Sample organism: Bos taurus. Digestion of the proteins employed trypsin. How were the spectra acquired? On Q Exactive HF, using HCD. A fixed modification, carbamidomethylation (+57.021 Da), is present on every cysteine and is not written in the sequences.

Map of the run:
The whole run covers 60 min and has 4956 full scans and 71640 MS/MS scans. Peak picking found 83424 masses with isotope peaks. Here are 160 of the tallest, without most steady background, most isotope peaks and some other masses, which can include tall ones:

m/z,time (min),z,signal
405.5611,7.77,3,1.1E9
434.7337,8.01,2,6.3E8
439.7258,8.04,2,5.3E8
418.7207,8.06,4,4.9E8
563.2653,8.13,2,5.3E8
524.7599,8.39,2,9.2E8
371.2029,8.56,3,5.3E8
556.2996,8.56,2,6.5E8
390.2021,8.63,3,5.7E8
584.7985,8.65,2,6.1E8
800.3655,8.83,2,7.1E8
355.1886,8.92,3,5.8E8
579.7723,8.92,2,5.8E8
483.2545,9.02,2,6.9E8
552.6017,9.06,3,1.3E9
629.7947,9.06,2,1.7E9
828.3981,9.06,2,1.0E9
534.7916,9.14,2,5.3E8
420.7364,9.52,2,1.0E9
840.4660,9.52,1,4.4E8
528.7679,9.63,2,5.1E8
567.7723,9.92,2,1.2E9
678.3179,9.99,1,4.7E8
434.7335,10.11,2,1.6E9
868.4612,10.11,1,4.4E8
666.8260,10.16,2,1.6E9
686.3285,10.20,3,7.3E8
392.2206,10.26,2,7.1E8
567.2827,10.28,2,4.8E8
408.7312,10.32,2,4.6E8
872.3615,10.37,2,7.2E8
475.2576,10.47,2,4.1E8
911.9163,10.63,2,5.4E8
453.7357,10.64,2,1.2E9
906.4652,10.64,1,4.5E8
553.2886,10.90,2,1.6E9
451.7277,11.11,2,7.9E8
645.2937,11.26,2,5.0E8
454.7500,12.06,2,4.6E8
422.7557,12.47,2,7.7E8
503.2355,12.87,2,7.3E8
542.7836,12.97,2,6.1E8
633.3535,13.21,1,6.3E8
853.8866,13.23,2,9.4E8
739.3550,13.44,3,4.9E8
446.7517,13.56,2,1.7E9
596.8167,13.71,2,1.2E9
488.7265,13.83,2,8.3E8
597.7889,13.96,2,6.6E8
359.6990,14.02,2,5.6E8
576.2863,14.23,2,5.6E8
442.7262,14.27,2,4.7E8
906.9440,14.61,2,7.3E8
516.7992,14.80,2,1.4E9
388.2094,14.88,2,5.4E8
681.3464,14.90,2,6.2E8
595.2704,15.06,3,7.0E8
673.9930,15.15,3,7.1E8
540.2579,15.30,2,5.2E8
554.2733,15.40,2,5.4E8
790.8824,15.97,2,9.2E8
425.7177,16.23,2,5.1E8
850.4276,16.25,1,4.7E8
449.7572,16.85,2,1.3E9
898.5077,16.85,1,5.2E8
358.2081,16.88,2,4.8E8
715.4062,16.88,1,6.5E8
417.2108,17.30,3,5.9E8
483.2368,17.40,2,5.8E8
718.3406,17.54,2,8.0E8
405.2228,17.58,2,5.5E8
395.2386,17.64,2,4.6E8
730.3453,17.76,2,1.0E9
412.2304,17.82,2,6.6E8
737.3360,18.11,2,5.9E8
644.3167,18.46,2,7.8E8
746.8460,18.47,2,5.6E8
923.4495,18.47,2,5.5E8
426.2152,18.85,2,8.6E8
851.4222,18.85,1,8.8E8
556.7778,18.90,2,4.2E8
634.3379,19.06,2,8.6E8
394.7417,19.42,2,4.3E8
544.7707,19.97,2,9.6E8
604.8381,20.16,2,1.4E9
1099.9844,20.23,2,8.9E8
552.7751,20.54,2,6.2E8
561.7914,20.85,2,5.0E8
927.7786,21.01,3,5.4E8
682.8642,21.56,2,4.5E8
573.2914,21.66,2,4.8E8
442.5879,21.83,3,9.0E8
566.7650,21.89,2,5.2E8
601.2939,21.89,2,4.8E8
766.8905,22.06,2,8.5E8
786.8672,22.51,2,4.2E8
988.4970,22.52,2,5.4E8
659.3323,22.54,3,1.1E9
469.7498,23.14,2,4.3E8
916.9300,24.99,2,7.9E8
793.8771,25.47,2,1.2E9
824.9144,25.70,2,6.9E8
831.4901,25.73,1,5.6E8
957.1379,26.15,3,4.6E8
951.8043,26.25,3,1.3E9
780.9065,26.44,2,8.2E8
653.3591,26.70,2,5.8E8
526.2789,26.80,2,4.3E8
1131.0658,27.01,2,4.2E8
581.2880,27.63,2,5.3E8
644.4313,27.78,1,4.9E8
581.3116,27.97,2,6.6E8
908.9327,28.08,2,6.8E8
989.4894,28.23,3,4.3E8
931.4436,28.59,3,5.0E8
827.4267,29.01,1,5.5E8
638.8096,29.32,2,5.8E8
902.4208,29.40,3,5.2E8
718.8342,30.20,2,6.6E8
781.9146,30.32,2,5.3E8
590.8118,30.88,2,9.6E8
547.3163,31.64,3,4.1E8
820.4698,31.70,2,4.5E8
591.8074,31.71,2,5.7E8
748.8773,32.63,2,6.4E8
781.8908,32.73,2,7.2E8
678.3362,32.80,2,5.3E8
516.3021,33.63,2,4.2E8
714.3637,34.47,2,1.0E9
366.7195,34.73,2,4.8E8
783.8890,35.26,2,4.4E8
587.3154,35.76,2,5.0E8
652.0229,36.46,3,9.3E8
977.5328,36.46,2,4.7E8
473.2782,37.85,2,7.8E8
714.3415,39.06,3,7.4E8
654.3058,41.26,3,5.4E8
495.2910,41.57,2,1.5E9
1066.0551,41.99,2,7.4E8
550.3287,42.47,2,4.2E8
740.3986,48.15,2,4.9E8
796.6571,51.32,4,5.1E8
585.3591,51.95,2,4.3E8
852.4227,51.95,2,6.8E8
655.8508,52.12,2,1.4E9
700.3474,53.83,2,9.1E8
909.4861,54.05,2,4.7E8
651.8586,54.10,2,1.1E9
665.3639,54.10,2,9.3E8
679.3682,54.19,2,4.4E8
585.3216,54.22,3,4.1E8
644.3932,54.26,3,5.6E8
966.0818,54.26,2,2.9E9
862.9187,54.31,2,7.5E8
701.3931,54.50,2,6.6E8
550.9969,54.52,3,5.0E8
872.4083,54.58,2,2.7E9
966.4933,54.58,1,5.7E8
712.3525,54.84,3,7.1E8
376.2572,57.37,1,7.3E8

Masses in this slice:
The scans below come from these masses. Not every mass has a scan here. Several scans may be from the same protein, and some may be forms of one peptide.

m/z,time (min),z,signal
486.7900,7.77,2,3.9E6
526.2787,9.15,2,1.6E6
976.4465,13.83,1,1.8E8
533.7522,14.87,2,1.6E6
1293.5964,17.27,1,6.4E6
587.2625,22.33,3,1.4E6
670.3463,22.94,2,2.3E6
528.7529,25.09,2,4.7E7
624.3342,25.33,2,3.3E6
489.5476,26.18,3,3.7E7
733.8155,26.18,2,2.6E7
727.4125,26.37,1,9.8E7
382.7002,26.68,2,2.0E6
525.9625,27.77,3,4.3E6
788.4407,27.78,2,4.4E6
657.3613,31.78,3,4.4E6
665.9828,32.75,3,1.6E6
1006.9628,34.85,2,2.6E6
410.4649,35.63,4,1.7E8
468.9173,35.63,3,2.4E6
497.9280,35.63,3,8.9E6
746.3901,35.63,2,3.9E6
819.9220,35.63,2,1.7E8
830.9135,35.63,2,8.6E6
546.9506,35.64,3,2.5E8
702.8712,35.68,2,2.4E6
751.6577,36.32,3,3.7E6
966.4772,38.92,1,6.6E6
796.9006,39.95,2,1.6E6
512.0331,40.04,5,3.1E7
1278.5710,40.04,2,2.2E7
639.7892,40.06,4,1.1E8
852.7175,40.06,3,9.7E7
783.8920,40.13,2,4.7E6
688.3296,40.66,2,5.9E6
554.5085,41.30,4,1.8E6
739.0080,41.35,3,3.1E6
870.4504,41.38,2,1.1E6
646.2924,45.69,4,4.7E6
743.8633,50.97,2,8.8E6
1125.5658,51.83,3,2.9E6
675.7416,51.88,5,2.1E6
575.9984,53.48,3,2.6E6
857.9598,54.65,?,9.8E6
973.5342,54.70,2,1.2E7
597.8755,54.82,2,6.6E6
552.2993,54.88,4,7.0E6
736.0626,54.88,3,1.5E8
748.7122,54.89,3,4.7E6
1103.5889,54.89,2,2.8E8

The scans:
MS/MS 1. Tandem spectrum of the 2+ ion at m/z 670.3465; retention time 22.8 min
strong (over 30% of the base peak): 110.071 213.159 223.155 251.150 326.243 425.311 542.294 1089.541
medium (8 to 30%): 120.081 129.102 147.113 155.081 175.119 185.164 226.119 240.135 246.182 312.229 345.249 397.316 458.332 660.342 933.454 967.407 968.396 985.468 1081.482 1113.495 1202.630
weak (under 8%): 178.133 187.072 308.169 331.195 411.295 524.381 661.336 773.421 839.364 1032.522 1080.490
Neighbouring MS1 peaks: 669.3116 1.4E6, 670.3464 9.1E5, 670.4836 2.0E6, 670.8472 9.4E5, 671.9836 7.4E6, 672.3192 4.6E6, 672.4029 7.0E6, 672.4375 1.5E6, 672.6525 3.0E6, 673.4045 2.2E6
Peak annotations:
m/z 175.119: y1 +R
m/z 660.342: y6
m/z 773.421: y7 +I
m/z 933.454: y8 +C
m/z 1032.522: y9 +V
m/z 1089.541: y10 +G
m/z 1202.630: y11 +L
m/z 251.150: b2 +HL
m/z 308.169: b3 +G
m/z 223.155: a2
m/z 661.336: precursor-H2O++
m/z 110.071: immonium H
Hits:
1. HLGVCISVANNR (prob. 50%)
2. HIGVCISVANNR (prob. 50%)
Leucine and isoleucine cannot be told apart here.
Source protein: Synaptotagmin binding cytoplasmic RNA interacting protein (SYNCRIP, A0ABI0NNB0)

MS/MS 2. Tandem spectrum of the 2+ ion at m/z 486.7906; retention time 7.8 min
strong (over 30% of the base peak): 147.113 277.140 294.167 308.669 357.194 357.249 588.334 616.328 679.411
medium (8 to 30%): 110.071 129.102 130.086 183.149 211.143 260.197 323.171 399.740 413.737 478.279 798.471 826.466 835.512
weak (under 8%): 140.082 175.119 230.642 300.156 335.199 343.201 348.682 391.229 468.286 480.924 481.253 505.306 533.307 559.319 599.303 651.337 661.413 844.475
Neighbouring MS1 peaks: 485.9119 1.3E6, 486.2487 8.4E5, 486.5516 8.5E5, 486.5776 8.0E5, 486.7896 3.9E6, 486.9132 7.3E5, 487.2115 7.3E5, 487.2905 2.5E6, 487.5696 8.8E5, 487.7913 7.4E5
Peak annotations:
m/z 147.113: y1 +K
m/z 260.197: y2 +L
m/z 357.249: y3 +P
m/z 679.411: y6 +PPQ
m/z 835.512: y7 +R
m/z 294.167: b2 +HR
m/z 616.328: b5 +PPQ
m/z 308.669: b5++
m/z 357.194: b6++ +P
m/z 826.466: b7 +L
m/z 413.737: b7++
m/z 129.102: y1-H2O
m/z 130.086: y1-NH3
m/z 468.286: y4-NH3
m/z 277.140: b2-NH3
m/z 599.303: b5-NH3
m/z 300.156: b5-NH3++
m/z 348.682: b6-NH3++
m/z 588.334: a5
m/z 798.471: a7
m/z 478.279: precursor-NH3++
m/z 183.149: internal PL-CO
m/z 211.143: internal PL
m/z 323.171: internal PPQ
m/z 533.307: internal PPQPL
m/z 110.071: immonium H
Hits:
1. HRPPQPLK (prob. 98%)
Source protein: a variant or close relative of Carbonic anhydrase 1 (CA1, Q1LZA1)

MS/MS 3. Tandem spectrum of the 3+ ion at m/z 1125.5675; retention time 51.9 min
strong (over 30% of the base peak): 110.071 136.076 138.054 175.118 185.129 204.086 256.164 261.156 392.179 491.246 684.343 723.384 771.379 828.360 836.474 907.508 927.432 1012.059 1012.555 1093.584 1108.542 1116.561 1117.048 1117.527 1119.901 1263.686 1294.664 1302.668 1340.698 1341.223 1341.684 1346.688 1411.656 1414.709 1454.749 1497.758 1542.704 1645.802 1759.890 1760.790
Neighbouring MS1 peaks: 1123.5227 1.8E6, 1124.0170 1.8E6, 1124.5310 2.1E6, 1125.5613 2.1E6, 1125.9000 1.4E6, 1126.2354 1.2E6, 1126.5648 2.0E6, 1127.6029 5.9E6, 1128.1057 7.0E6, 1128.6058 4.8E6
Peak annotations:
m/z 175.118: y1 +R
m/z 723.384: y7
m/z 836.474: y8 +I
m/z 907.508: y9 +A
m/z 1093.584: y10 +W
m/z 1263.686: y12 +GL
m/z 1302.668: y24++
m/z 1414.709: y26++ +HS
m/z 185.129: b2 +AL
m/z 256.164: b3 +A
m/z 684.343: b6 +YQH
m/z 771.379: b7 +S
m/z 1119.901: precursor-NH3+++
m/z 392.179: internal YID
m/z 110.071: immonium H
m/z 136.076: immonium Y
Hits:
1. ALAYQHSPSTYIDLAVDEHGLWAIHSGPGIR (prob. 90%)
Source protein: Olfactomedin like 1 (OLFML1, F1N583)

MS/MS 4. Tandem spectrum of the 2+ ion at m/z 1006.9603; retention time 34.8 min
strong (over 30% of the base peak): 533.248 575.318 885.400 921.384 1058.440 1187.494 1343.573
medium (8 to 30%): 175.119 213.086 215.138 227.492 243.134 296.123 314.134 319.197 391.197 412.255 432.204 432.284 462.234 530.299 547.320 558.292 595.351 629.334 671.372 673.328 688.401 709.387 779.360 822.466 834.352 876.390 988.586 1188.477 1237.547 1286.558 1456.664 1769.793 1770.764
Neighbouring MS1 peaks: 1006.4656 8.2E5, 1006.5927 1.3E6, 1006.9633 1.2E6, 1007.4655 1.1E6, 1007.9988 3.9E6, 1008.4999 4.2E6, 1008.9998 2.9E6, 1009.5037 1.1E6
Peak annotations:
m/z 175.119: y1 +R
m/z 432.204: y3 +PC
m/z 533.248: y4 +T
m/z 834.352: y6 +WD
m/z 921.384: y7 +S
m/z 1058.440: y8 +H
m/z 1187.494: y9 +E
m/z 1286.558: y10 +V
m/z 1343.573: y11 +G
m/z 1456.664: y12 +L
m/z 779.360: y13++ +T
m/z 1769.793: y15 +PD
m/z 885.400: y15++
m/z 243.134: b2 +IE
m/z 876.390: y15-H2O++
m/z 215.138: a2
m/z 213.086: internal PD
m/z 296.123: internal PDT-H2O
m/z 314.134: internal PDT
Hits:
1. IEPDTLGVEHSWDTPCR with an M+1 precursor (prob. 99%)
Source protein: Olfactomedin like 1 (OLFML1, F1N583)

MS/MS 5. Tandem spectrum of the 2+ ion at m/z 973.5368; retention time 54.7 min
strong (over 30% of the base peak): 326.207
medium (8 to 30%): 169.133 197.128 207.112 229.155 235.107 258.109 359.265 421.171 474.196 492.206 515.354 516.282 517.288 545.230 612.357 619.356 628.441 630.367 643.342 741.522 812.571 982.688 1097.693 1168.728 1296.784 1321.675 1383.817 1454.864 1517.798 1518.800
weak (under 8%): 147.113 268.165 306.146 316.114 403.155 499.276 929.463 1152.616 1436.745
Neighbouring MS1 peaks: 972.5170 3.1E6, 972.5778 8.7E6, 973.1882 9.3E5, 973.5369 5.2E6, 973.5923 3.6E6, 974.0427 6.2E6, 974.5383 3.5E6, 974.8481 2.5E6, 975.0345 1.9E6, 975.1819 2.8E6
Peak annotations:
m/z 147.113: y1 +K
m/z 359.265: y3 +LV
m/z 515.354: y5 +GV
m/z 628.441: y6 +I
m/z 741.522: y7 +L
m/z 1097.693: y11
m/z 1168.728: y12 +A
m/z 1296.784: y13 +Q
m/z 1383.817: y14 +S
m/z 1454.864: y15 +A
m/z 235.107: b2 +SF
m/z 306.146: b3 +A
m/z 421.171: b4 +D
m/z 492.206: b5 +A
m/z 229.155: y2-NH3
m/z 474.196: b5-H2O
m/z 545.230: b6-H2O
m/z 207.112: a2
m/z 258.109: internal ADA
Hits:
1. SFADAASQADGLALIGVLVK (prob. 99%)
Source protein: Carbonic anhydrase 1 (CA1, Q1LZA1)

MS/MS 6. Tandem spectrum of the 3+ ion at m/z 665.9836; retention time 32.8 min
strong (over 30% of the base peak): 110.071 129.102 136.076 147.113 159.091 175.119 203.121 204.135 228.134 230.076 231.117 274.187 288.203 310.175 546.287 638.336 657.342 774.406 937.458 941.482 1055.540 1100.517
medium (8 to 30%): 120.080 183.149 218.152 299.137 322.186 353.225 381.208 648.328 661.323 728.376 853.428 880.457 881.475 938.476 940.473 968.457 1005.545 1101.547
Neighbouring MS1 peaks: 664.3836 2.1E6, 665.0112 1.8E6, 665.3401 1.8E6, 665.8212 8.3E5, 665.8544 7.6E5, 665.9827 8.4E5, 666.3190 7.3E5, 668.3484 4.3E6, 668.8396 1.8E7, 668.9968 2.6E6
Peak annotations:
m/z 147.113: y1 +K
m/z 310.175: y2 +Y
m/z 853.428: y7
m/z 968.457: y8 +D
m/z 657.342: b5
m/z 728.376: b6 +A
m/z 129.102: y1-H2O
m/z 110.071: immonium H
m/z 136.076: immonium Y
m/z 159.091: immonium W
Hits:
1. DKHLYAWNDGNQMIYK (prob. 90%)
Source protein: Olfactomedin like 1 (OLFML1, F1N583)

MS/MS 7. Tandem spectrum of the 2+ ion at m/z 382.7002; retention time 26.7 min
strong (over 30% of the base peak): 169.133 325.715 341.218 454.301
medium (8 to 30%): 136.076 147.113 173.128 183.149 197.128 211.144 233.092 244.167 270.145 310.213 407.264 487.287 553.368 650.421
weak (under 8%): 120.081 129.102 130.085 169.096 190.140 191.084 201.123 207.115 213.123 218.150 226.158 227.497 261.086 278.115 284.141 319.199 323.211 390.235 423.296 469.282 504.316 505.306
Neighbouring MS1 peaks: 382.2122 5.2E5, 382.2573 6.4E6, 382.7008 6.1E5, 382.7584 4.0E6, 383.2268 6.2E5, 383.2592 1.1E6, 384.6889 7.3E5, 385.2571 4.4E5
Peak annotations:
m/z 147.113: y1 +K
m/z 218.150: y2 +A
m/z 319.199: y3 +T
m/z 390.235: y4 +A
m/z 487.287: y5 +P
m/z 278.115: b2 +YN
m/z 129.102: y1-H2O
m/z 130.085: y1-NH3
m/z 201.123: y2-NH3
m/z 469.282: y5-H2O
m/z 261.086: b2-NH3
m/z 136.076: immonium Y
Hits:
1. YNPATAK (prob. 90%)
Source protein: Carbonic anhydrase 1 (CA1, Q1LZA1)

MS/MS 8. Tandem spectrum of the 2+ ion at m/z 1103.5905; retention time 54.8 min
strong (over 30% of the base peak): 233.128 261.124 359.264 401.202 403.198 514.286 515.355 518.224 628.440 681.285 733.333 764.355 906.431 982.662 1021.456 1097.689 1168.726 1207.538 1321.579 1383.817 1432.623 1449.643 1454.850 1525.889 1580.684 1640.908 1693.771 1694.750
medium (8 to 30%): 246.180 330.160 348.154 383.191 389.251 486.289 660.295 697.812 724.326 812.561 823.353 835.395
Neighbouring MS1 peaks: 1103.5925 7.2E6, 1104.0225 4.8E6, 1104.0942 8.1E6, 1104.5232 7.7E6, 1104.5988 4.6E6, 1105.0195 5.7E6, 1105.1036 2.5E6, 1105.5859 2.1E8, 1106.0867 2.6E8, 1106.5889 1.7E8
Against scan 5, this peptide measures about 260.11 Da heavier. Shared peaks include scan 5's y3, y5, y6, y11, y12, y14 and y15. Shifted by that mass: that scan's b4 to 681.285 (b6 here).
Peak annotations:
m/z 246.180: y2 +VK
m/z 359.264: y3 +L
m/z 515.355: y5 +GV
m/z 628.440: y6 +I
m/z 812.561: y8 +AL
m/z 982.662: y10 +GL
m/z 1097.689: y11 +D
m/z 1168.726: y12 +A
m/z 1383.817: y14 +SQ
m/z 1454.850: y15 +A
m/z 1525.889: y16 +A
m/z 1640.908: y17 +D
m/z 261.124: b2 +YP
m/z 348.154: b3 +S
m/z 681.285: b6 +FAD
m/z 823.353: b8 +AA
m/z 233.128: a2
m/z 403.198: internal PSFA
m/z 518.224: internal PSFAD
Hits:
1. YPSFADAASQADGLALIGVLVK (prob. 99%)
Source protein: Carbonic anhydrase 1 (CA1, Q1LZA1)
Probably mixed in: LASEILMQNWDAAMEDLTR, 2+, precursor 1104.02. Ions: y3 389.251, b4 401.202, b5 514.286, y6 764.355, y7 835.395, y8 906.431, y9 1021.456, y10 1207.538, y11 1321.579, y12 1449.643, y13 1580.684, y14 1693.771

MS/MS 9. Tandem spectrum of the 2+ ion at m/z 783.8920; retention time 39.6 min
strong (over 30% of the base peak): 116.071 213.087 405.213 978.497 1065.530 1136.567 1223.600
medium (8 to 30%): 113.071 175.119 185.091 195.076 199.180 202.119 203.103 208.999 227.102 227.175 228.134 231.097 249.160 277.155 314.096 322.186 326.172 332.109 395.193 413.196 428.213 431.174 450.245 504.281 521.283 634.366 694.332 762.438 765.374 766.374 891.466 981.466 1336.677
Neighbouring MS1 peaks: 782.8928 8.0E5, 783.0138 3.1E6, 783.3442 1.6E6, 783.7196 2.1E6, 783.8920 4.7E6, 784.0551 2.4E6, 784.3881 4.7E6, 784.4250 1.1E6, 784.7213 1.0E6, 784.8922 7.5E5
Peak annotations:
m/z 175.119: y1 +R
m/z 322.186: y2 +F
m/z 450.245: y3 +Q
m/z 521.283: y4 +A
m/z 634.366: y5 +L
m/z 891.466: y7 +EQ
m/z 978.497: y8 +S
m/z 1065.530: y9 +S
m/z 1136.567: y10 +A
m/z 1223.600: y11 +S
m/z 1336.677: y12 +I
m/z 231.097: b2 +ET
m/z 213.087: b2-H2O
m/z 326.172: b3-H2O
m/z 203.103: a2
Hits:
1. ETISASSEQLAQFR (prob. 99%)
Source protein: a variant or close relative of Carbonic anhydrase 1 (CA1, Q1LZA1)
Probably mixed in: DSEVVLCGGTESMSQAPYCVR, 3+, precursor 782.35. Ions: b3 332.109, b4 431.174, y5 694.332, y6 765.374

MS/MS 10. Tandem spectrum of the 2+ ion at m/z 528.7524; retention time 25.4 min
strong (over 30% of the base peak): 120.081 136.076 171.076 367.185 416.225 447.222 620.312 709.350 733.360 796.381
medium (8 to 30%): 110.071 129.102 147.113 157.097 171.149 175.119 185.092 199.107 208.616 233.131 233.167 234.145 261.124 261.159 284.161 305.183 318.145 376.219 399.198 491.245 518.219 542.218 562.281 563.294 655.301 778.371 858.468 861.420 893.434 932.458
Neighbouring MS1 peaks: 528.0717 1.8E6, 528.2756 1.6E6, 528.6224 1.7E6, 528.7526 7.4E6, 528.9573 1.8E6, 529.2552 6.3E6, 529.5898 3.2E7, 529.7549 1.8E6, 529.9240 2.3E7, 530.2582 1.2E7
Peak annotations:
m/z 147.113: y1 +K
m/z 234.145: y2 +S
m/z 305.183: y3 +A
m/z 376.219: y4 +A
m/z 491.245: y5 +D
m/z 562.281: y6 +A
m/z 709.350: y7 +F
m/z 796.381: y8 +S
m/z 893.434: y9 +P
m/z 447.222: y9++
m/z 261.124: b2 +YP
m/z 129.102: y1-H2O
m/z 778.371: y8-H2O
m/z 233.131: a2
m/z 157.097: internal PS-CO
m/z 185.092: internal PS
m/z 120.081: immonium F
m/z 136.076: immonium Y
Hits:
1. YPSFADAASK (prob. 99%)
Source protein: a variant or close relative of Carbonic anhydrase 1 (CA1, Q1LZA1)

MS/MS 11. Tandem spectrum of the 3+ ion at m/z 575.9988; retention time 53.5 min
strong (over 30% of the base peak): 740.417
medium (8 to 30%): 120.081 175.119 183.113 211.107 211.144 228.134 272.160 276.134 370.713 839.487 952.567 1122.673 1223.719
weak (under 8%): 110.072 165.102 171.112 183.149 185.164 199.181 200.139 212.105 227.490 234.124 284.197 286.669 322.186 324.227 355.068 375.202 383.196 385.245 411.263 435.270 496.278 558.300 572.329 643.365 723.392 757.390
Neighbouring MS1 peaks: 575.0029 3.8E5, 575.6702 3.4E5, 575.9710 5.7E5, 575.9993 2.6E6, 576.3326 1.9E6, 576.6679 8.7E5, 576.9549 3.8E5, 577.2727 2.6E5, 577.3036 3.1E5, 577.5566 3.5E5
Peak annotations:
m/z 175.119: y1 +R
m/z 322.186: y2 +F
m/z 435.270: y3 +I
m/z 572.329: y4 +H
m/z 286.669: y4++
m/z 643.365: y5 +A
m/z 740.417: y6 +P
m/z 370.713: y6++
m/z 839.487: y7 +V
m/z 952.567: y8 +L
m/z 1122.673: y10 +GL
m/z 1223.719: y11 +T
m/z 228.134: b2 +LN
m/z 375.202: b3 +F
m/z 723.392: y6-NH3
m/z 211.107: b2-NH3
m/z 757.390: b7-NH3
m/z 200.139: a2
m/z 171.112: internal GL
m/z 272.160: internal TGL
m/z 276.134: internal FQ
m/z 284.197: internal GLL
m/z 385.245: internal TGLL
m/z 110.072: immonium H
m/z 120.081: immonium F
Hits:
1. LNFQTGLLVPAHIFR (prob. 99%)
Source protein: Fibulin-2 (FBLN2, E1BEB4)

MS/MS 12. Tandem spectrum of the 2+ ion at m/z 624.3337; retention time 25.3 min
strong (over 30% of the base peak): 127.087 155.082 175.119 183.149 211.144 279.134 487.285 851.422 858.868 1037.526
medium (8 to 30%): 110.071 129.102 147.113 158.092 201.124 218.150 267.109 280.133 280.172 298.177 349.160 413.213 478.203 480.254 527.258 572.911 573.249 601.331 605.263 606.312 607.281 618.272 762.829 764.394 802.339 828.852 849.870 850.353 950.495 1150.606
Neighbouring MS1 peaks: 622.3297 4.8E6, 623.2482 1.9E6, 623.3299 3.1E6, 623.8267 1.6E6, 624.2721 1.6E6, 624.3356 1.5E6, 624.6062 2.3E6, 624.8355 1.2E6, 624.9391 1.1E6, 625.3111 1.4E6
Relative to scan 7, this peptide measures about 483.27 Da heavier. Recurring here: scan 7's y1, y2 and y5.
Peak annotations:
m/z 147.113: y1 +K
m/z 218.150: y2 +A
m/z 487.285: y5 +PAT
m/z 601.331: y6 +N
m/z 764.394: y7 +Y
m/z 851.422: y8 +S
m/z 950.495: y9 +V
m/z 1037.526: y10 +S
m/z 1150.606: y11 +L
m/z 211.144: b2 +PL
m/z 298.177: b3 +S
m/z 129.102: y1-H2O
m/z 201.124: y2-NH3
m/z 183.149: a2
Hits:
1. PLSVSYNPATAK (prob. 99%)
Source protein: Carbonic anhydrase 1 (CA1, Q1LZA1)

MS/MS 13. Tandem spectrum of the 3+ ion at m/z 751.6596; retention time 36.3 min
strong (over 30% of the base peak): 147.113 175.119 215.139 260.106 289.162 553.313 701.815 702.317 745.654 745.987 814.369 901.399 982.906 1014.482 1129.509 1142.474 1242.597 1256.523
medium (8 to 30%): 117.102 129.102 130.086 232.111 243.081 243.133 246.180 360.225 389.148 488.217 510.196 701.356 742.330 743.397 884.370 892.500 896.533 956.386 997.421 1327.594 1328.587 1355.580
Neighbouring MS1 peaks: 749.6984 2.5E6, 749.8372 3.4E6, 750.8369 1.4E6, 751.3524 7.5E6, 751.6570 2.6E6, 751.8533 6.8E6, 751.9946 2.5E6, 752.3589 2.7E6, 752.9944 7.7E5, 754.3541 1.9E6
Peak annotations:
m/z 175.119: y1 +R
m/z 289.162: y2 +N
m/z 956.386: y16++
m/z 243.133: b2 +EI
m/z 982.906: b17++
m/z 215.139: a2
m/z 745.654: precursor-H2O+++
m/z 745.987: precursor-NH3+++
Hits:
1. EIVNVGHSFHVNFEDSDNR and a calcium ion in place of two protons (+37.947 Da), position not fixed by the fragments (prob. 25%)
Source protein: Carbonic anhydrase 1 (CA1, Q1LZA1), if the peptide is right

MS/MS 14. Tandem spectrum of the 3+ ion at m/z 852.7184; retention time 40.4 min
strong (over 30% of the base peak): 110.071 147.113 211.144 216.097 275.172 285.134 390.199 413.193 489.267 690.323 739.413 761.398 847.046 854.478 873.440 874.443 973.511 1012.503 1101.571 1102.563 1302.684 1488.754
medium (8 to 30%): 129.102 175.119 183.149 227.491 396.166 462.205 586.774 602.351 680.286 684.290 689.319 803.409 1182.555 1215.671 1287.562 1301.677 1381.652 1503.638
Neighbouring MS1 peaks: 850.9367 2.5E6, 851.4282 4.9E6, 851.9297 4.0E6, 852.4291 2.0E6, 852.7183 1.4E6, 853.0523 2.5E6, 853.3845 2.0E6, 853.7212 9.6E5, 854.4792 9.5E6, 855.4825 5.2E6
Peak annotations:
m/z 147.113: y1 +K
m/z 275.172: y3 +GA
m/z 390.199: y4 +D
m/z 489.267: y5 +V
m/z 602.351: y6 +L
m/z 739.413: y7 +H
m/z 1012.503: y10 +GSE
m/z 586.774: y11++ +C
m/z 1287.562: y12 +D
m/z 1503.638: y14 +TD
m/z 413.193: b3 +QFH
m/z 129.102: y1-H2O
m/z 396.166: b3-NH3
m/z 462.205: b7-NH3++
m/z 684.290: b11-NH3++
m/z 847.046: precursor-NH3+++
m/z 285.134: internal FH
m/z 110.071: immonium H
Hits:
1. QFHFHWGITDDCGSEHLVDGAK (prob. 99%)
Source protein: Carbonic anhydrase 1 (CA1, Q1LZA1)

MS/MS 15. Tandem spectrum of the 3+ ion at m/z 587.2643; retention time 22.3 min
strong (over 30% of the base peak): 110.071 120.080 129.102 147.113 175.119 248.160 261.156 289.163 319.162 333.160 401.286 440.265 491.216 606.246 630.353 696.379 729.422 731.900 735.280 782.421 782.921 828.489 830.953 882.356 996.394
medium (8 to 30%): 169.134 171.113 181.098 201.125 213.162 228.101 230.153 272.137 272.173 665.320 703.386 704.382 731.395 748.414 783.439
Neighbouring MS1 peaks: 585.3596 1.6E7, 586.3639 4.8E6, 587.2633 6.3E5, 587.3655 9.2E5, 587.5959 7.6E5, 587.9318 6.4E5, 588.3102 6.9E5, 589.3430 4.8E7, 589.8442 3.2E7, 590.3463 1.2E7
Peak annotations:
m/z 175.119: y1 +R
m/z 289.163: y2 +N
m/z 491.216: y4 +SD
m/z 606.246: y5 +D
m/z 735.280: y6 +E
m/z 882.356: y7 +F
m/z 996.394: y8 +N
m/z 665.320: b6
m/z 333.160: b6++
m/z 272.137: y2-NH3
m/z 129.102: a2
m/z 110.071: immonium H
m/z 120.080: immonium F
Hits:
1. VGHSFHVNFEDSDNR (prob. 99%)
Source protein: Carbonic anhydrase 1 (CA1, Q1LZA1)

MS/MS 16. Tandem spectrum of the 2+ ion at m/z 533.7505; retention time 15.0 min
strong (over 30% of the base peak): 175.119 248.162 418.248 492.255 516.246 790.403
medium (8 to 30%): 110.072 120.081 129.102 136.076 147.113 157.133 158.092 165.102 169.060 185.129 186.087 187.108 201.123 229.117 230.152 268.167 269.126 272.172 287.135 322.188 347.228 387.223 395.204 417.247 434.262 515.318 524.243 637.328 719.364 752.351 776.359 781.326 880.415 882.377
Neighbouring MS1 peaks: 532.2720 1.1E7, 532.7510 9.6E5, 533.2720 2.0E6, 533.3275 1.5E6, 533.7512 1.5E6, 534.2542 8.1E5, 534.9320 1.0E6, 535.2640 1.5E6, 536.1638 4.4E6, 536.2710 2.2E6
Peak annotations:
m/z 175.119: y1 +R
m/z 395.204: y3 +GY
m/z 492.255: y4 +P
m/z 781.326: y6 +CE
m/z 882.377: y7 +T
m/z 185.129: b2 +AL
m/z 158.092: y1-NH3
m/z 268.167: b3-H2O
m/z 157.133: a2
m/z 136.076: immonium Y
Hits:
1. ALTCEPGYR (prob. 90%)
2. GQQDLEGYR with an M+1 precursor (prob. 5%)
More than one sequence is compatible with the scan.
Source protein: Fibulin-2 (FBLN2, E1BEB4)

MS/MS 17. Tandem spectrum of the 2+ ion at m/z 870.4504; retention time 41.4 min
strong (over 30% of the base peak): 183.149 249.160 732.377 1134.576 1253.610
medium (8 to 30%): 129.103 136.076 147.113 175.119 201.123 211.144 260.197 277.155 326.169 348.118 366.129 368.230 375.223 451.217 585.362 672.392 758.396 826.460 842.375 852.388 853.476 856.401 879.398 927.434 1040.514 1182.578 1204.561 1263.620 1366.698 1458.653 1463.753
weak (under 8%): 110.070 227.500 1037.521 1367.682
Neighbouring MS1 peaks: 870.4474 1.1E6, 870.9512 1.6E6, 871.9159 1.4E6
Peak annotations:
m/z 147.113: y1 +K
m/z 260.197: y2 +I
m/z 375.223: y3 +D
m/z 585.362: y5 +PI
m/z 672.392: y6 +S
m/z 1182.578: y11
m/z 1253.610: y12 +A
m/z 1366.698: y13 +I
m/z 1463.753: y14 +P
m/z 732.377: y14++
m/z 277.155: b2 +LY
m/z 129.103: y1-H2O
m/z 249.160: a2
m/z 326.169: internal PID
m/z 136.076: immonium Y
Hits:
1. LYPIANGN(-nh3)NQSPIDIK (prob. 20%)
2. LYPIANGNN(-nh3)QSPIDIK (prob. 20%)
3. LYPIAN(-nh3)GNNQSPIDIK (prob. 20%)
4. LYPIANGNNQ(-nh3)SPIDIK (prob. 15%)
Positional isomers that this scan does not fully resolve.
Source protein: Carbonic anhydrase 1 (CA1, Q1LZA1), if the peptide is right

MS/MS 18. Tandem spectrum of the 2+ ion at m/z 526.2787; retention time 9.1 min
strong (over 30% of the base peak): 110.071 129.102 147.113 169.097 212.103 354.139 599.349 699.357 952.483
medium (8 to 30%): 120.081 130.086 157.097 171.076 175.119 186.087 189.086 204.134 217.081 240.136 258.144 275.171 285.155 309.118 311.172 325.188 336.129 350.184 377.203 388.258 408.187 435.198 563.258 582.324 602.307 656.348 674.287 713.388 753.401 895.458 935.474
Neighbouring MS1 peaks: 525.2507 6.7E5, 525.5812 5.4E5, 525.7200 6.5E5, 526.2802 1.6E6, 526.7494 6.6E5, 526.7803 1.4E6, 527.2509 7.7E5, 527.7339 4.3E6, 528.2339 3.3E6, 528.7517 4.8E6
Peak annotations:
m/z 147.113: y1 +K
m/z 275.171: y2 +Q
m/z 388.258: y3 +L
m/z 599.349: y5 +PN
m/z 895.458: y8 +QAN(-nh3)
m/z 952.483: y9 +G
m/z 157.097: b2 +VG
m/z 285.155: b3 +Q
m/z 130.086: y1-NH3
m/z 258.144: y2-NH3
m/z 582.324: y5-NH3
m/z 435.198: b5-H2O
m/z 129.102: a2
m/z 309.118: internal N(-nh3)PN
m/z 325.188: internal PNL
m/z 354.139: internal GQAN(-nh3)
Hits:
1. VGQAN(-nh3)PNLQK (prob. 35%)
2. VGQ(-nh3)ANPNLQK (prob. 20%)
Positional isomers that this scan does not fully resolve.
Source protein: Carbonic anhydrase 1 (CA1, Q1LZA1), if the peptide is right

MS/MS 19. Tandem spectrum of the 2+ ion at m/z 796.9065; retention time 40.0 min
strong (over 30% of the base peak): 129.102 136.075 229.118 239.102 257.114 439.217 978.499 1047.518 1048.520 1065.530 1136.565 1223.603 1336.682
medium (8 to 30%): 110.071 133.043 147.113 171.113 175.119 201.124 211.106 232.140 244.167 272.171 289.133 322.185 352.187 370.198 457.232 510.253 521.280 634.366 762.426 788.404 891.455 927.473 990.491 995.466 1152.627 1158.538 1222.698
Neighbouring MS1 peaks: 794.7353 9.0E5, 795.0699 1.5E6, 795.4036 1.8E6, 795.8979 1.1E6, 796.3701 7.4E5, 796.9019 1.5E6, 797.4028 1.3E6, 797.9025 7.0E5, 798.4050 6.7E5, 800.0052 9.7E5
Relative to scan 9, the neutral mass is about 26.03 Da heavier. The peaks in common include scan 9's y4, y5, y7, y8, y9, y10, y11 and y12.
Peak annotations:
m/z 175.119: y1 +R
m/z 322.185: y2 +F
m/z 521.280: y4 +AQ
m/z 634.366: y5 +L
m/z 762.426: y6 +Q
m/z 891.455: y7 +E
m/z 978.499: y8 +S
m/z 1065.530: y9 +S
m/z 1136.565: y10 +A
m/z 1223.603: y11 +S
m/z 1336.682: y12 +I
m/z 257.114: b2 +(+26)-ET
m/z 370.198: b3 +I
m/z 457.232: b4 +S
m/z 1047.518: y9-H2O
m/z 239.102: b2-H2O
m/z 352.187: b3-H2O
m/z 439.217: b4-H2O
m/z 510.253: b5-H2O
m/z 229.118: a2
m/z 201.124: internal IS
Hits:
1. (+26)-ETISASSEQLAQFR (prob. 90%)
Source protein: a variant or close relative of Carbonic anhydrase 1 (CA1, Q1LZA1)

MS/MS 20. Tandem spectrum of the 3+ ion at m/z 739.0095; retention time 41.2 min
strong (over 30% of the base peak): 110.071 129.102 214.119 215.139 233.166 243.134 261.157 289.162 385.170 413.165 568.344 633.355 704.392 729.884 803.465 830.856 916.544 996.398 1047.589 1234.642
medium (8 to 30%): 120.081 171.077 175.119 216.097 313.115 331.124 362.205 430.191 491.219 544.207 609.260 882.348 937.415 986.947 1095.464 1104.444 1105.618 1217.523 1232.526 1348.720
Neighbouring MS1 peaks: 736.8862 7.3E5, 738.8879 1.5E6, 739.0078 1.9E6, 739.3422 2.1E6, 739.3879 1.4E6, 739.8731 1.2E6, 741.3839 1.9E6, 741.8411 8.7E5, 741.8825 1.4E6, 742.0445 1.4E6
Compared with scan 15, this peptide measures about 455.24 Da heavier. Recurring here: scan 15's y1, y2, y4, y7 and y8.
Peak annotations:
m/z 175.119: y1 +R
m/z 289.162: y2 +N
m/z 491.219: y4 +SD
m/z 882.348: y7 +FED
m/z 996.398: y8 +N
m/z 1095.464: y9 +V
m/z 1232.526: y10 +H
m/z 830.856: y14++
m/z 937.415: y16++ +NV
m/z 986.947: y17++ +V
m/z 243.134: b2 +EI
m/z 215.139: a2
m/z 110.071: immonium H
m/z 120.081: immonium F
Hits:
1. EIVNVGHSFHVNFEDSDNR (prob. 99%)
Source protein: Carbonic anhydrase 1 (CA1, Q1LZA1)
Probably mixed in: QSDVMIVAGTLTNK, 2+, precursor 738.88. Ions: b2 216.097, y2 261.157, b3 331.124, y3 362.205, b4 430.191, y6 633.355, y7 704.392, y8 803.465, y9 916.544, y10 1047.589

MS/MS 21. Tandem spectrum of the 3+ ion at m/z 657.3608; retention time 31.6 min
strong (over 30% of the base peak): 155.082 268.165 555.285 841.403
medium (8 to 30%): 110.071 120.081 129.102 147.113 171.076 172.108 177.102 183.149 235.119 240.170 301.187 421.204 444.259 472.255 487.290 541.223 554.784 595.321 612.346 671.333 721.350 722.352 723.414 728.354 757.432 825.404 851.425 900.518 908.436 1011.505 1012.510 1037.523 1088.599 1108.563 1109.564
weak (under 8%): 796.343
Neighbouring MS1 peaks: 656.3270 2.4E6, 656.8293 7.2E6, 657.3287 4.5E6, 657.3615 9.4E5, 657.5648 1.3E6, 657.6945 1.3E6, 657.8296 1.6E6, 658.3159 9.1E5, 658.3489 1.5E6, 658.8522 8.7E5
Peak annotations:
m/z 147.113: y1 +K
m/z 487.290: y5
m/z 851.425: y8 +SYN
m/z 1037.523: y10 +SV
m/z 595.321: b5
m/z 723.414: b6 +K
m/z 129.102: y1-H2O
m/z 301.187: y3-H2O
Hits:
1. (+26)-RDPSLKPLSVSYNPATAK (prob. 35%)
Source protein: Carbonic anhydrase 1 (CA1, Q1LZA1), if the peptide is right

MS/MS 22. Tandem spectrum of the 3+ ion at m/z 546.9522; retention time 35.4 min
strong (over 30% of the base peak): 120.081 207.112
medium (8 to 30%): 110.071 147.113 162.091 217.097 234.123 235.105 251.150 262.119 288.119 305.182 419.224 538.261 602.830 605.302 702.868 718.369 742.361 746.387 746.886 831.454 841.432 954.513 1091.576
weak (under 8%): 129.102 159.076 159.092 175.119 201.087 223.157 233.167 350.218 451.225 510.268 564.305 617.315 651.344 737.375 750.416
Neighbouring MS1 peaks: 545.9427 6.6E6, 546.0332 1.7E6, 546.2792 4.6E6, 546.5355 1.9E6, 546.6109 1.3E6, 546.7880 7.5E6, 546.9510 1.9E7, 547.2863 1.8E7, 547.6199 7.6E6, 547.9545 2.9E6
Peak annotations:
m/z 147.113: y1 +K
m/z 305.182: y3 +SA
m/z 419.224: y4 +N
m/z 605.302: y5 +W
m/z 742.361: y6 +H
m/z 841.432: y7 +V
m/z 954.513: y8 +L
m/z 1091.576: y9 +H
m/z 602.830: y10++ +L
m/z 702.868: y12++ +AE
m/z 746.387: y13++ +S
m/z 235.105: b2 +FS
m/z 129.102: y1-H2O
m/z 737.375: y13-H2O++
m/z 217.097: b2-H2O
m/z 207.112: a2
m/z 159.076: internal SA
m/z 201.087: internal AE
m/z 251.150: internal LH
m/z 288.119: internal SAE
m/z 350.218: internal HLV
m/z 110.071: immonium H
m/z 120.081: immonium F
m/z 159.092: immonium W
m/z 746.886: y13++ isotope
Hits:
1. FSAELHLVHWNSAK (prob. 99%)
Source protein: Carbonic anhydrase 1 (CA1, Q1LZA1)

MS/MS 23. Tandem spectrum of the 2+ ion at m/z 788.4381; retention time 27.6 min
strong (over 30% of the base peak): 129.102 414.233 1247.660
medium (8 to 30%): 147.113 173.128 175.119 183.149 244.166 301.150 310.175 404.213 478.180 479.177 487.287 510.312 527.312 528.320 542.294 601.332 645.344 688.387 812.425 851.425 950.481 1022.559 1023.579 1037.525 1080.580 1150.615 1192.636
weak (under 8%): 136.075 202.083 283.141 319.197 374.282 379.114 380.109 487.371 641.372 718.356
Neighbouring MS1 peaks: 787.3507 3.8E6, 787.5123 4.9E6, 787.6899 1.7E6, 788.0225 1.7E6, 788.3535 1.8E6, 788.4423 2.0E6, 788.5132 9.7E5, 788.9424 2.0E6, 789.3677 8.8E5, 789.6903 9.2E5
Against scan 12, the neutral mass is about 328.21 Da heavier. Recurring here: that scan's y1, y5, y6, y8, y10 and y11.
Peak annotations:
m/z 147.113: y1 +K
m/z 319.197: y3 +TA
m/z 487.287: y5 +PA
m/z 601.332: y6 +N
m/z 851.425: y8 +SY
m/z 1037.525: y10 +SV
m/z 1150.615: y11 +L
m/z 1247.660: y12 +P
m/z 688.387: y13++ +K
m/z 129.102: y1-H2O
m/z 173.128: a2
m/z 283.141: internal NPA
m/z 136.075: immonium Y
Hits:
1. SLKPLSVSYNPATAK (prob. 99%)
Source protein: Carbonic anhydrase 1 (CA1, Q1LZA1)

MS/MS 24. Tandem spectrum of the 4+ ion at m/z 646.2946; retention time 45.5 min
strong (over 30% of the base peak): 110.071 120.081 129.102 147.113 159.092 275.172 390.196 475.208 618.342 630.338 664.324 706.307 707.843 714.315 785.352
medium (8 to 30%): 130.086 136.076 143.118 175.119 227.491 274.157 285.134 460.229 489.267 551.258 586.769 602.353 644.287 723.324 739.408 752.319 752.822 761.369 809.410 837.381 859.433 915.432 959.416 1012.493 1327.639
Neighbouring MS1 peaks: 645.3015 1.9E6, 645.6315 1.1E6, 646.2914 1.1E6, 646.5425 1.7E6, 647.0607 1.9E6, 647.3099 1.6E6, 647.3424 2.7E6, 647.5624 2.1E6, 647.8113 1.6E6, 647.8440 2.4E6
Compared with scan 14, this peptide measures about 26.02 Da heavier. Recurring here: that scan's y1, y3, y4, y5, y6, y7, y10 and y11++.
Peak annotations:
m/z 147.113: y1 +K
m/z 275.172: y3 +GA
m/z 390.196: y4 +D
m/z 489.267: y5 +V
m/z 602.353: y6 +L
m/z 739.408: y7 +H
m/z 1012.493: y10 +GSE
m/z 586.769: y11++ +C
m/z 644.287: y12++ +D
m/z 752.319: y14++ +TD
m/z 837.381: y16++ +GI
m/z 723.324: b5
m/z 129.102: y1-H2O
m/z 130.086: y1-NH3
m/z 285.134: b4-NH3++
m/z 706.307: b5-NH3
m/z 475.208: b7-NH3++
m/z 274.157: a2
m/z 110.071: immonium H
m/z 120.081: immonium F
m/z 159.092: immonium W
m/z 752.822: y14++ isotope
Hits:
1. (+26)-QFHFHWGITDDCGSEHLVDGAK (prob. 75%)
Source protein: Carbonic anhydrase 1 (CA1, Q1LZA1), if the peptide is right

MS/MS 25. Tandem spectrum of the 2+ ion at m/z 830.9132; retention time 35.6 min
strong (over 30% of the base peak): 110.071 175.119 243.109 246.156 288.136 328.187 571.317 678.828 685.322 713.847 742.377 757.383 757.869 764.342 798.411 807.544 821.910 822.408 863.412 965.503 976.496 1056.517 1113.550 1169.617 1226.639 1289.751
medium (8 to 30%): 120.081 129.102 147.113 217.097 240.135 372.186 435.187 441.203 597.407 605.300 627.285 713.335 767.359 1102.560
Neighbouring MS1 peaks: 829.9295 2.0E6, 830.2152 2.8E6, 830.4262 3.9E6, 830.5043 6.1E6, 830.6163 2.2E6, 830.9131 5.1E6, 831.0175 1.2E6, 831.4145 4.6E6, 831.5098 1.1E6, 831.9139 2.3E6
Peak annotations: none made
Hits: no reliable match

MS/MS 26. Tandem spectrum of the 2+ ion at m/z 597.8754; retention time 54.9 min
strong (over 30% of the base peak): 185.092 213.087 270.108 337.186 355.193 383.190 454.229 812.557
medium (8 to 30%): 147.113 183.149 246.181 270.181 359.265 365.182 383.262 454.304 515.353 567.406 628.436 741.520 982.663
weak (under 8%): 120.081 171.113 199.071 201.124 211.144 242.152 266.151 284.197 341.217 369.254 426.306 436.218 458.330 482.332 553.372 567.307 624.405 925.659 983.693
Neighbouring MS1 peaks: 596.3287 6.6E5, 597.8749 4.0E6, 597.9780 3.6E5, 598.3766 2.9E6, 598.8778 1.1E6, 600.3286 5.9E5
Relative to scan 5, this peptide measures about 751.32 Da lighter. Shared peaks include scan 5's y1, y3, y5, y6 and y7.
Peak annotations:
m/z 147.113: y1 +K
m/z 246.181: y2 +V
m/z 359.265: y3 +L
m/z 458.330: y4 +V
m/z 515.353: y5 +G
m/z 628.436: y6 +I
m/z 741.520: y7 +L
m/z 812.557: y8 +A
m/z 982.663: y10 +GL
m/z 213.087: b2 +(+26)-AD
m/z 270.108: b3 +G
m/z 383.190: b4 +L
m/z 454.229: b5 +A
m/z 567.307: b6 +L
m/z 365.182: b4-H2O
m/z 436.218: b5-H2O
m/z 185.092: a2
m/z 171.113: internal GL
m/z 242.152: internal GLA
m/z 270.181: internal IGV
m/z 284.197: internal LIG
m/z 383.262: internal LIGV
Hits:
1. (+26)-ADGLALIGVLVK (prob. 80%)
Source protein: Carbonic anhydrase 1 (CA1, Q1LZA1), if the peptide is right

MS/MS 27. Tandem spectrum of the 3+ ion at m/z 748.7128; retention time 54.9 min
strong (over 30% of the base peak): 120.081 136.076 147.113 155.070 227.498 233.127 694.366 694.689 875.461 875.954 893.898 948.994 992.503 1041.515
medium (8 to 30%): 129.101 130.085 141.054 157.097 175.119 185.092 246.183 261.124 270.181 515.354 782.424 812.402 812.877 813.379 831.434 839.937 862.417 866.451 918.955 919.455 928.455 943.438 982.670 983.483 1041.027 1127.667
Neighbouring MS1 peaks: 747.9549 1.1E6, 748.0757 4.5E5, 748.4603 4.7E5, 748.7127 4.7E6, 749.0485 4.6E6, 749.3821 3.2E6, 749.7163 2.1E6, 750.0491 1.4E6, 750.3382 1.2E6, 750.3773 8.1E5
Peak annotations:
m/z 147.113: y1 +K
m/z 246.183: y2 +V
m/z 515.354: y5 +GVL
m/z 982.670: y10
m/z 782.424: y16++
m/z 839.937: y17++ +D
m/z 875.461: y18++ +A
m/z 948.994: y19++ +F
m/z 992.503: y20++ +S
m/z 1041.027: y21++ +P
m/z 261.124: b2 +YP
m/z 129.101: y1-H2O
m/z 130.085: y1-NH3
m/z 831.434: y17-NH3++
m/z 866.451: y18-H2O++
m/z 983.483: y20-H2O++
m/z 233.127: a2
m/z 157.097: internal GV
m/z 185.092: internal PS
m/z 270.181: internal IGV
m/z 120.081: immonium F
m/z 136.076: immonium Y
Hits:
1. YPSFADAASQADGLALIGVLVK with a calcium ion in place of two protons (+37.947 Da) (unlocalised) (prob. 40%)
Source protein: Carbonic anhydrase 1 (CA1, Q1LZA1), if the peptide is right

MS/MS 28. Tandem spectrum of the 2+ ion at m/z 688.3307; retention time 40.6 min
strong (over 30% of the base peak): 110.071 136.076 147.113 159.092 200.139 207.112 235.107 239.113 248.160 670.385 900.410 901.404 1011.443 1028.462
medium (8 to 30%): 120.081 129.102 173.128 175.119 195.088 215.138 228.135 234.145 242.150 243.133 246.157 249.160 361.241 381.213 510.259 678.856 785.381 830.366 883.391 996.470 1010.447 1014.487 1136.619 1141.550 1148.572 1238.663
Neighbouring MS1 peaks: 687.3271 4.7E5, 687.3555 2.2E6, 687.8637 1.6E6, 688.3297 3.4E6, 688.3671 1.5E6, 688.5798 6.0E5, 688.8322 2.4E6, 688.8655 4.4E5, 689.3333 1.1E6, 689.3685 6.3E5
Peak annotations:
m/z 147.113: y1 +K
m/z 234.145: y2 +S
m/z 381.213: y3 +F
m/z 510.259: y4 +E
m/z 785.381: y6 +FQ
m/z 900.410: y7 +D
m/z 1028.462: y8 +Q
m/z 1141.550: y9 +I
m/z 235.107: b2 +AY
m/z 129.102: y1-H2O
m/z 883.391: y7-NH3
m/z 1010.447: y8-H2O
m/z 1011.443: y8-NH3
m/z 207.112: a2
m/z 242.150: internal IQ
m/z 120.081: immonium F
m/z 136.076: immonium Y
Hits:
1. AYIQDFQEFSK (prob. 99%)
Source protein: Olfactomedin like 1 (OLFML1, F1N583)
Probably mixed in: HTVEEYAALLTK, 2+, precursor 687.87. Ions: b2 239.113, y2 248.160, b7 830.366, b8 901.404, b9 1014.487, y10 1136.619

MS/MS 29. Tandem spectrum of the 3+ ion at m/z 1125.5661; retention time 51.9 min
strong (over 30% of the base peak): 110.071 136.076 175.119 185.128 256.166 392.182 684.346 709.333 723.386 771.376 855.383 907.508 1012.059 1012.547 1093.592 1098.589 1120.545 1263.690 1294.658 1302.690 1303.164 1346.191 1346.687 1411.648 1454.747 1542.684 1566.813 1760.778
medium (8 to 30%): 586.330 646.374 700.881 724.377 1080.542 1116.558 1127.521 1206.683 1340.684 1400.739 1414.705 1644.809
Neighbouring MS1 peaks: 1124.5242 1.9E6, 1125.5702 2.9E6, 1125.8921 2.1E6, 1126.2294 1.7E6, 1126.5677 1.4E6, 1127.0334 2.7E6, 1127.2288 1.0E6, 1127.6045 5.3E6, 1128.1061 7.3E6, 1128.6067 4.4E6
Same precursor as scan 3 and at about the same time. The peaks in common include scan 3's b6, b7, y1, y7, y9, y10, y12 and y26++.
Peak annotations:
m/z 175.119: y1 +R
m/z 586.330: y6
m/z 723.386: y7 +H
m/z 907.508: y9 +AI
m/z 1093.592: y10 +W
m/z 1206.683: y11 +L
m/z 1263.690: y12 +G
m/z 1400.739: y13 +H
m/z 700.881: y13++
m/z 1644.809: y15 +DE
m/z 1346.191: y25++
m/z 1414.705: y26++ +H
m/z 185.128: b2 +AL
m/z 256.166: b3 +A
m/z 684.346: b6 +YQH
m/z 771.376: b7 +S
m/z 392.182: internal YID
m/z 110.071: immonium H
m/z 136.076: immonium Y
m/z 1346.687: y25++ isotope
Hits:
1. ALAYQHSPSTYIDLAVDEHGLWAIHSGPGIR (prob. 90%)
Source protein: Olfactomedin like 1 (OLFML1, F1N583)

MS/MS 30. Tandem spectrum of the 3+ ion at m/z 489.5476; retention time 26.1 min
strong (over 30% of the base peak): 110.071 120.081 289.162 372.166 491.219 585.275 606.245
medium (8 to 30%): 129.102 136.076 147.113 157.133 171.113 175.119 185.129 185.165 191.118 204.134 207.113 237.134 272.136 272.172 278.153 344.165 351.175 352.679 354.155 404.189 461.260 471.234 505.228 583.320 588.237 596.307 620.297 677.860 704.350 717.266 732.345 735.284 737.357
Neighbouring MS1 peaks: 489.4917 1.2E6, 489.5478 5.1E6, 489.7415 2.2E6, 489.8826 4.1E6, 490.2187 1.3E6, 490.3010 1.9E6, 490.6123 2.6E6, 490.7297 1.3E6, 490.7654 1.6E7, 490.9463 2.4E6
Compared with scan 15, the neutral mass is about 293.15 Da lighter. Recurring here: scan 15's y1, y2, y4, y5 and y6. Shifted by that mass: scan 15's b6 to 372.166 (b3 here).
Peak annotations:
m/z 175.119: y1 +R
m/z 289.162: y2 +N
m/z 404.189: y3 +D
m/z 491.219: y4 +S
m/z 606.245: y5 +D
m/z 735.284: y6 +E
m/z 372.166: b3 +SFH
m/z 471.234: b4 +V
m/z 585.275: b5 +N
m/z 732.345: b6 +F
m/z 272.136: y2-NH3
m/z 588.237: y5-H2O
m/z 354.155: b3-H2O
m/z 207.113: a2
m/z 704.350: a6
m/z 237.134: internal HV
m/z 351.175: internal HVN
m/z 110.071: immonium H
m/z 120.081: immonium F
Hits:
1. SFHVNFEDSDNR (prob. 99%)
Source protein: Carbonic anhydrase 1 (CA1, Q1LZA1)

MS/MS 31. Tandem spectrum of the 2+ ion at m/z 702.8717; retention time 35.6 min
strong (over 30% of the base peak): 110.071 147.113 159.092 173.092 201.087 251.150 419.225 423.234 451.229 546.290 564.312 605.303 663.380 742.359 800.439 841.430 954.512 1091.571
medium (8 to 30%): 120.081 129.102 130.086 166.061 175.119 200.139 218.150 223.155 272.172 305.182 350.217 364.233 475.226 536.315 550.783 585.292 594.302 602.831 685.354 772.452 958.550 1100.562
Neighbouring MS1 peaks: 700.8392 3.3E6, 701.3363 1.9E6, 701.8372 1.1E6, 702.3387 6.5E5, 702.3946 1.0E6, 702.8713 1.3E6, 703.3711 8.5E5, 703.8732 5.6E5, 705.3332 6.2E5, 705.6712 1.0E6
Compared with scan 22, the neutral mass is about 234.11 Da lighter. Shared peaks include that scan's y3, y4, y5, y6, y7, y8, y9 and y10++.
Peak annotations:
m/z 147.113: y1 +K
m/z 218.150: y2 +A
m/z 305.182: y3 +S
m/z 419.225: y4 +N
m/z 605.303: y5 +W
m/z 742.359: y6 +H
m/z 841.430: y7 +V
m/z 954.512: y8 +L
m/z 1091.571: y9 +H
m/z 546.290: y9++
m/z 602.831: y10++ +L
m/z 201.087: b2 +AE
m/z 451.229: b4 +LH
m/z 564.312: b5 +L
m/z 663.380: b6 +V
m/z 800.439: b7 +H
m/z 1100.562: b9 +WN
m/z 550.783: b9++
m/z 594.302: b10++ +S
m/z 129.102: y1-H2O
m/z 130.086: y1-NH3
m/z 200.139: y2-H2O
m/z 585.292: b10-H2O++
m/z 173.092: a2
m/z 423.234: a4
m/z 536.315: a5
m/z 223.155: internal LH-CO
m/z 251.150: internal LH
m/z 350.217: internal HLV
m/z 364.233: internal LHL
m/z 110.071: immonium H
m/z 159.092: immonium W
Hits:
1. AELHLVHWNSAK (prob. 99%)
Source protein: Carbonic anhydrase 1 (CA1, Q1LZA1)

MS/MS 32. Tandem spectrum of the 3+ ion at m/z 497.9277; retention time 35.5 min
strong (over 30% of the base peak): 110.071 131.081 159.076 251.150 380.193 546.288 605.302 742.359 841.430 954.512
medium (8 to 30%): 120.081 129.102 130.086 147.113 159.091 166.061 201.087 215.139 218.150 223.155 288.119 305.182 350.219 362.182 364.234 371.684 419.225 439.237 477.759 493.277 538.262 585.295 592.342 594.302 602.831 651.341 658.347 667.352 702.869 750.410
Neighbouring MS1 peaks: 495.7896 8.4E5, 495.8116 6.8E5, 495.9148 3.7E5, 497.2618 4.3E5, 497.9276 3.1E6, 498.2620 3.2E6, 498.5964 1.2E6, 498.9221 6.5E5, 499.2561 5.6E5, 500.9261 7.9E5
Relative to scan 31, the neutral mass is about 87.03 Da heavier. The peaks in common include scan 31's y3, y4, y5, y6, y7, y8, y9++ and y10++. Shifted by that mass, divided by the ion's charge: scan 31's b2 to 288.119 (b3 here), b4 to 538.262 (b5 here), b5 to 651.341 (b6 here), b6 to 750.410 (b7 here), b9++ to 594.302 (b10++ here).
Peak annotations:
m/z 147.113: y1 +K
m/z 218.150: y2 +A
m/z 305.182: y3 +S
m/z 419.225: y4 +N
m/z 605.302: y5 +W
m/z 742.359: y6 +H
m/z 371.684: y6++
m/z 841.430: y7 +V
m/z 954.512: y8 +L
m/z 477.759: y8++
m/z 546.288: y9++ +H
m/z 602.831: y10++ +L
m/z 667.352: y11++ +E
m/z 702.869: y12++ +A
m/z 159.076: b2 +SA
m/z 288.119: b3 +E
m/z 538.262: b5 +LH
m/z 651.341: b6 +L
m/z 750.410: b7 +V
m/z 594.302: b10++ +HWN
m/z 129.102: y1-H2O
m/z 130.086: y1-NH3
m/z 658.347: y11-H2O++
m/z 585.295: b10-H2O++
m/z 131.081: a2
m/z 201.087: internal AE
m/z 223.155: internal LH-CO
m/z 251.150: internal LH
m/z 350.219: internal HLV
m/z 362.182: internal ELH-H2O
m/z 364.234: internal LHL
m/z 380.193: internal ELH
m/z 493.277: internal ELHL
m/z 110.071: immonium H
m/z 159.091: immonium W
Hits:
1. SAELHLVHWNSAK (prob. 99%)
Source protein: Carbonic anhydrase 1 (CA1, Q1LZA1)

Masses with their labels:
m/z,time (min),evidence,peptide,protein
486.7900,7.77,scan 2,HRPPQPLK,a variant or close relative of CA1
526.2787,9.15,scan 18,VGQAN(-nh3)PNLQK (only a guess),"CA1, if the peptide is right"
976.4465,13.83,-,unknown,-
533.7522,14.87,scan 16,ALTCEPGYR,FBLN2
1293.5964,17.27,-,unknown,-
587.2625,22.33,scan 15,VGHSFHVNFEDSDNR,CA1
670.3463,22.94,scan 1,HLGVCISVANNR (I or L uncertain),SYNCRIP
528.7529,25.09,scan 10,YPSFADAASK,a variant or close relative of CA1
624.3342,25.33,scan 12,PLSVSYNPATAK,CA1
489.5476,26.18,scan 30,SFHVNFEDSDNR,CA1
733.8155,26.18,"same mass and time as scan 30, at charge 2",SFHVNFEDSDNR,CA1
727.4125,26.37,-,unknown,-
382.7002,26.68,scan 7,YNPATAK,CA1
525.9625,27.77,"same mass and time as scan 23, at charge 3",SLKPLSVSYNPATAK,CA1
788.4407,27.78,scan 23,SLKPLSVSYNPATAK,CA1
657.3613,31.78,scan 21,(+26)-RDPSLKPLSVSYNPATAK (only a guess),"CA1, if the peptide is right"
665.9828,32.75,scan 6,DKHLYAWNDGNQMIYK,OLFML1
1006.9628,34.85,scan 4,IEPDTLGVEHSWDTPCR with an M+1 precursor,OLFML1
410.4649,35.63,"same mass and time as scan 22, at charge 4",FSAELHLVHWNSAK,CA1
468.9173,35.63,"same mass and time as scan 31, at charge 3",AELHLVHWNSAK,CA1
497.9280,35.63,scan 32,SAELHLVHWNSAK,CA1
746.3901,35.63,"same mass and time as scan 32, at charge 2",SAELHLVHWNSAK,CA1
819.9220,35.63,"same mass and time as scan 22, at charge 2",FSAELHLVHWNSAK,CA1
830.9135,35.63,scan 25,unknown,-
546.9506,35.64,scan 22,FSAELHLVHWNSAK,CA1
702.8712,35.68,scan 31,AELHLVHWNSAK,CA1
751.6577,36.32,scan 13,EIVNVGHSFHVNFEDSDNR with a calcium ion in place of two protons (+37.947 Da); the site is not settled (only a guess),"CA1, if the peptide is right"
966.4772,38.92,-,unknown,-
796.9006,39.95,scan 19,(+26)-ETISASSEQLAQFR,a variant or close relative of CA1
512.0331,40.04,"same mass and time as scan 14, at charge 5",QFHFHWGITDDCGSEHLVDGAK,CA1
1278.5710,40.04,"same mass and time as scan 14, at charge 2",QFHFHWGITDDCGSEHLVDGAK,CA1
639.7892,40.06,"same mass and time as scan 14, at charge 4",QFHFHWGITDDCGSEHLVDGAK,CA1
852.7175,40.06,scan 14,QFHFHWGITDDCGSEHLVDGAK,CA1
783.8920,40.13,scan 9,ETISASSEQLAQFR,a variant or close relative of CA1
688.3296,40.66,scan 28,AYIQDFQEFSK,OLFML1
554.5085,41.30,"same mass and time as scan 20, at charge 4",EIVNVGHSFHVNFEDSDNR,CA1
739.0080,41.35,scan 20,EIVNVGHSFHVNFEDSDNR,CA1
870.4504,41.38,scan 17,LYPIANGN(-nh3)NQSPIDIK (only a guess),"CA1, if the peptide is right"
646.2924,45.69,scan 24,(+26)-QFHFHWGITDDCGSEHLVDGAK (uncertain),"CA1, if the peptide is right"
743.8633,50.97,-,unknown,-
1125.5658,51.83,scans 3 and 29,ALAYQHSPSTYIDLAVDEHGLWAIHSGPGIR,OLFML1
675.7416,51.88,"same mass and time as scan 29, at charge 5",ALAYQHSPSTYIDLAVDEHGLWAIHSGPGIR,OLFML1
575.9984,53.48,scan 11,LNFQTGLLVPAHIFR,FBLN2
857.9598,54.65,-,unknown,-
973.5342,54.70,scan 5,SFADAASQADGLALIGVLVK,CA1
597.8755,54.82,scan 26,(+26)-ADGLALIGVLVK (uncertain),"CA1, if the peptide is right"
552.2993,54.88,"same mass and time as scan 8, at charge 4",YPSFADAASQADGLALIGVLVK,CA1
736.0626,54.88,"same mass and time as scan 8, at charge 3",YPSFADAASQADGLALIGVLVK,CA1
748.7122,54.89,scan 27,"YPSFADAASQADGLALIGVLVK, carrying a calcium ion in place of two protons (+37.947 Da) at an undetermined site (only a guess)","CA1, if the peptide is right"
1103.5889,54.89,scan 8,YPSFADAASQADGLALIGVLVK,CA1

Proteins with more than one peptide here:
- Scans 2, 5, 7, 8, 9, 10, 12, 14, 15, 19, 20, 22, 23, 30, 31 and 32: 15 peptides of Carbonic anhydrase 1 (CA1, Q1LZA1) or of its close relatives. Scans 13, 17, 18, 21, 24, 26 and 27 may belong here too.
- Scans 3, 4, 6, 28 and 29: 4 peptides of Olfactomedin like 1 (OLFML1, F1N583). These scans cover residues 55-65, 259-289, 297-313 and 377-392 of its 402 residues.
- Scans 11 and 16: 2 peptides of Fibulin-2 (FBLN2, E1BEB4). These scans cover residues 771-779 and 1114-1128 of its 1207 residues.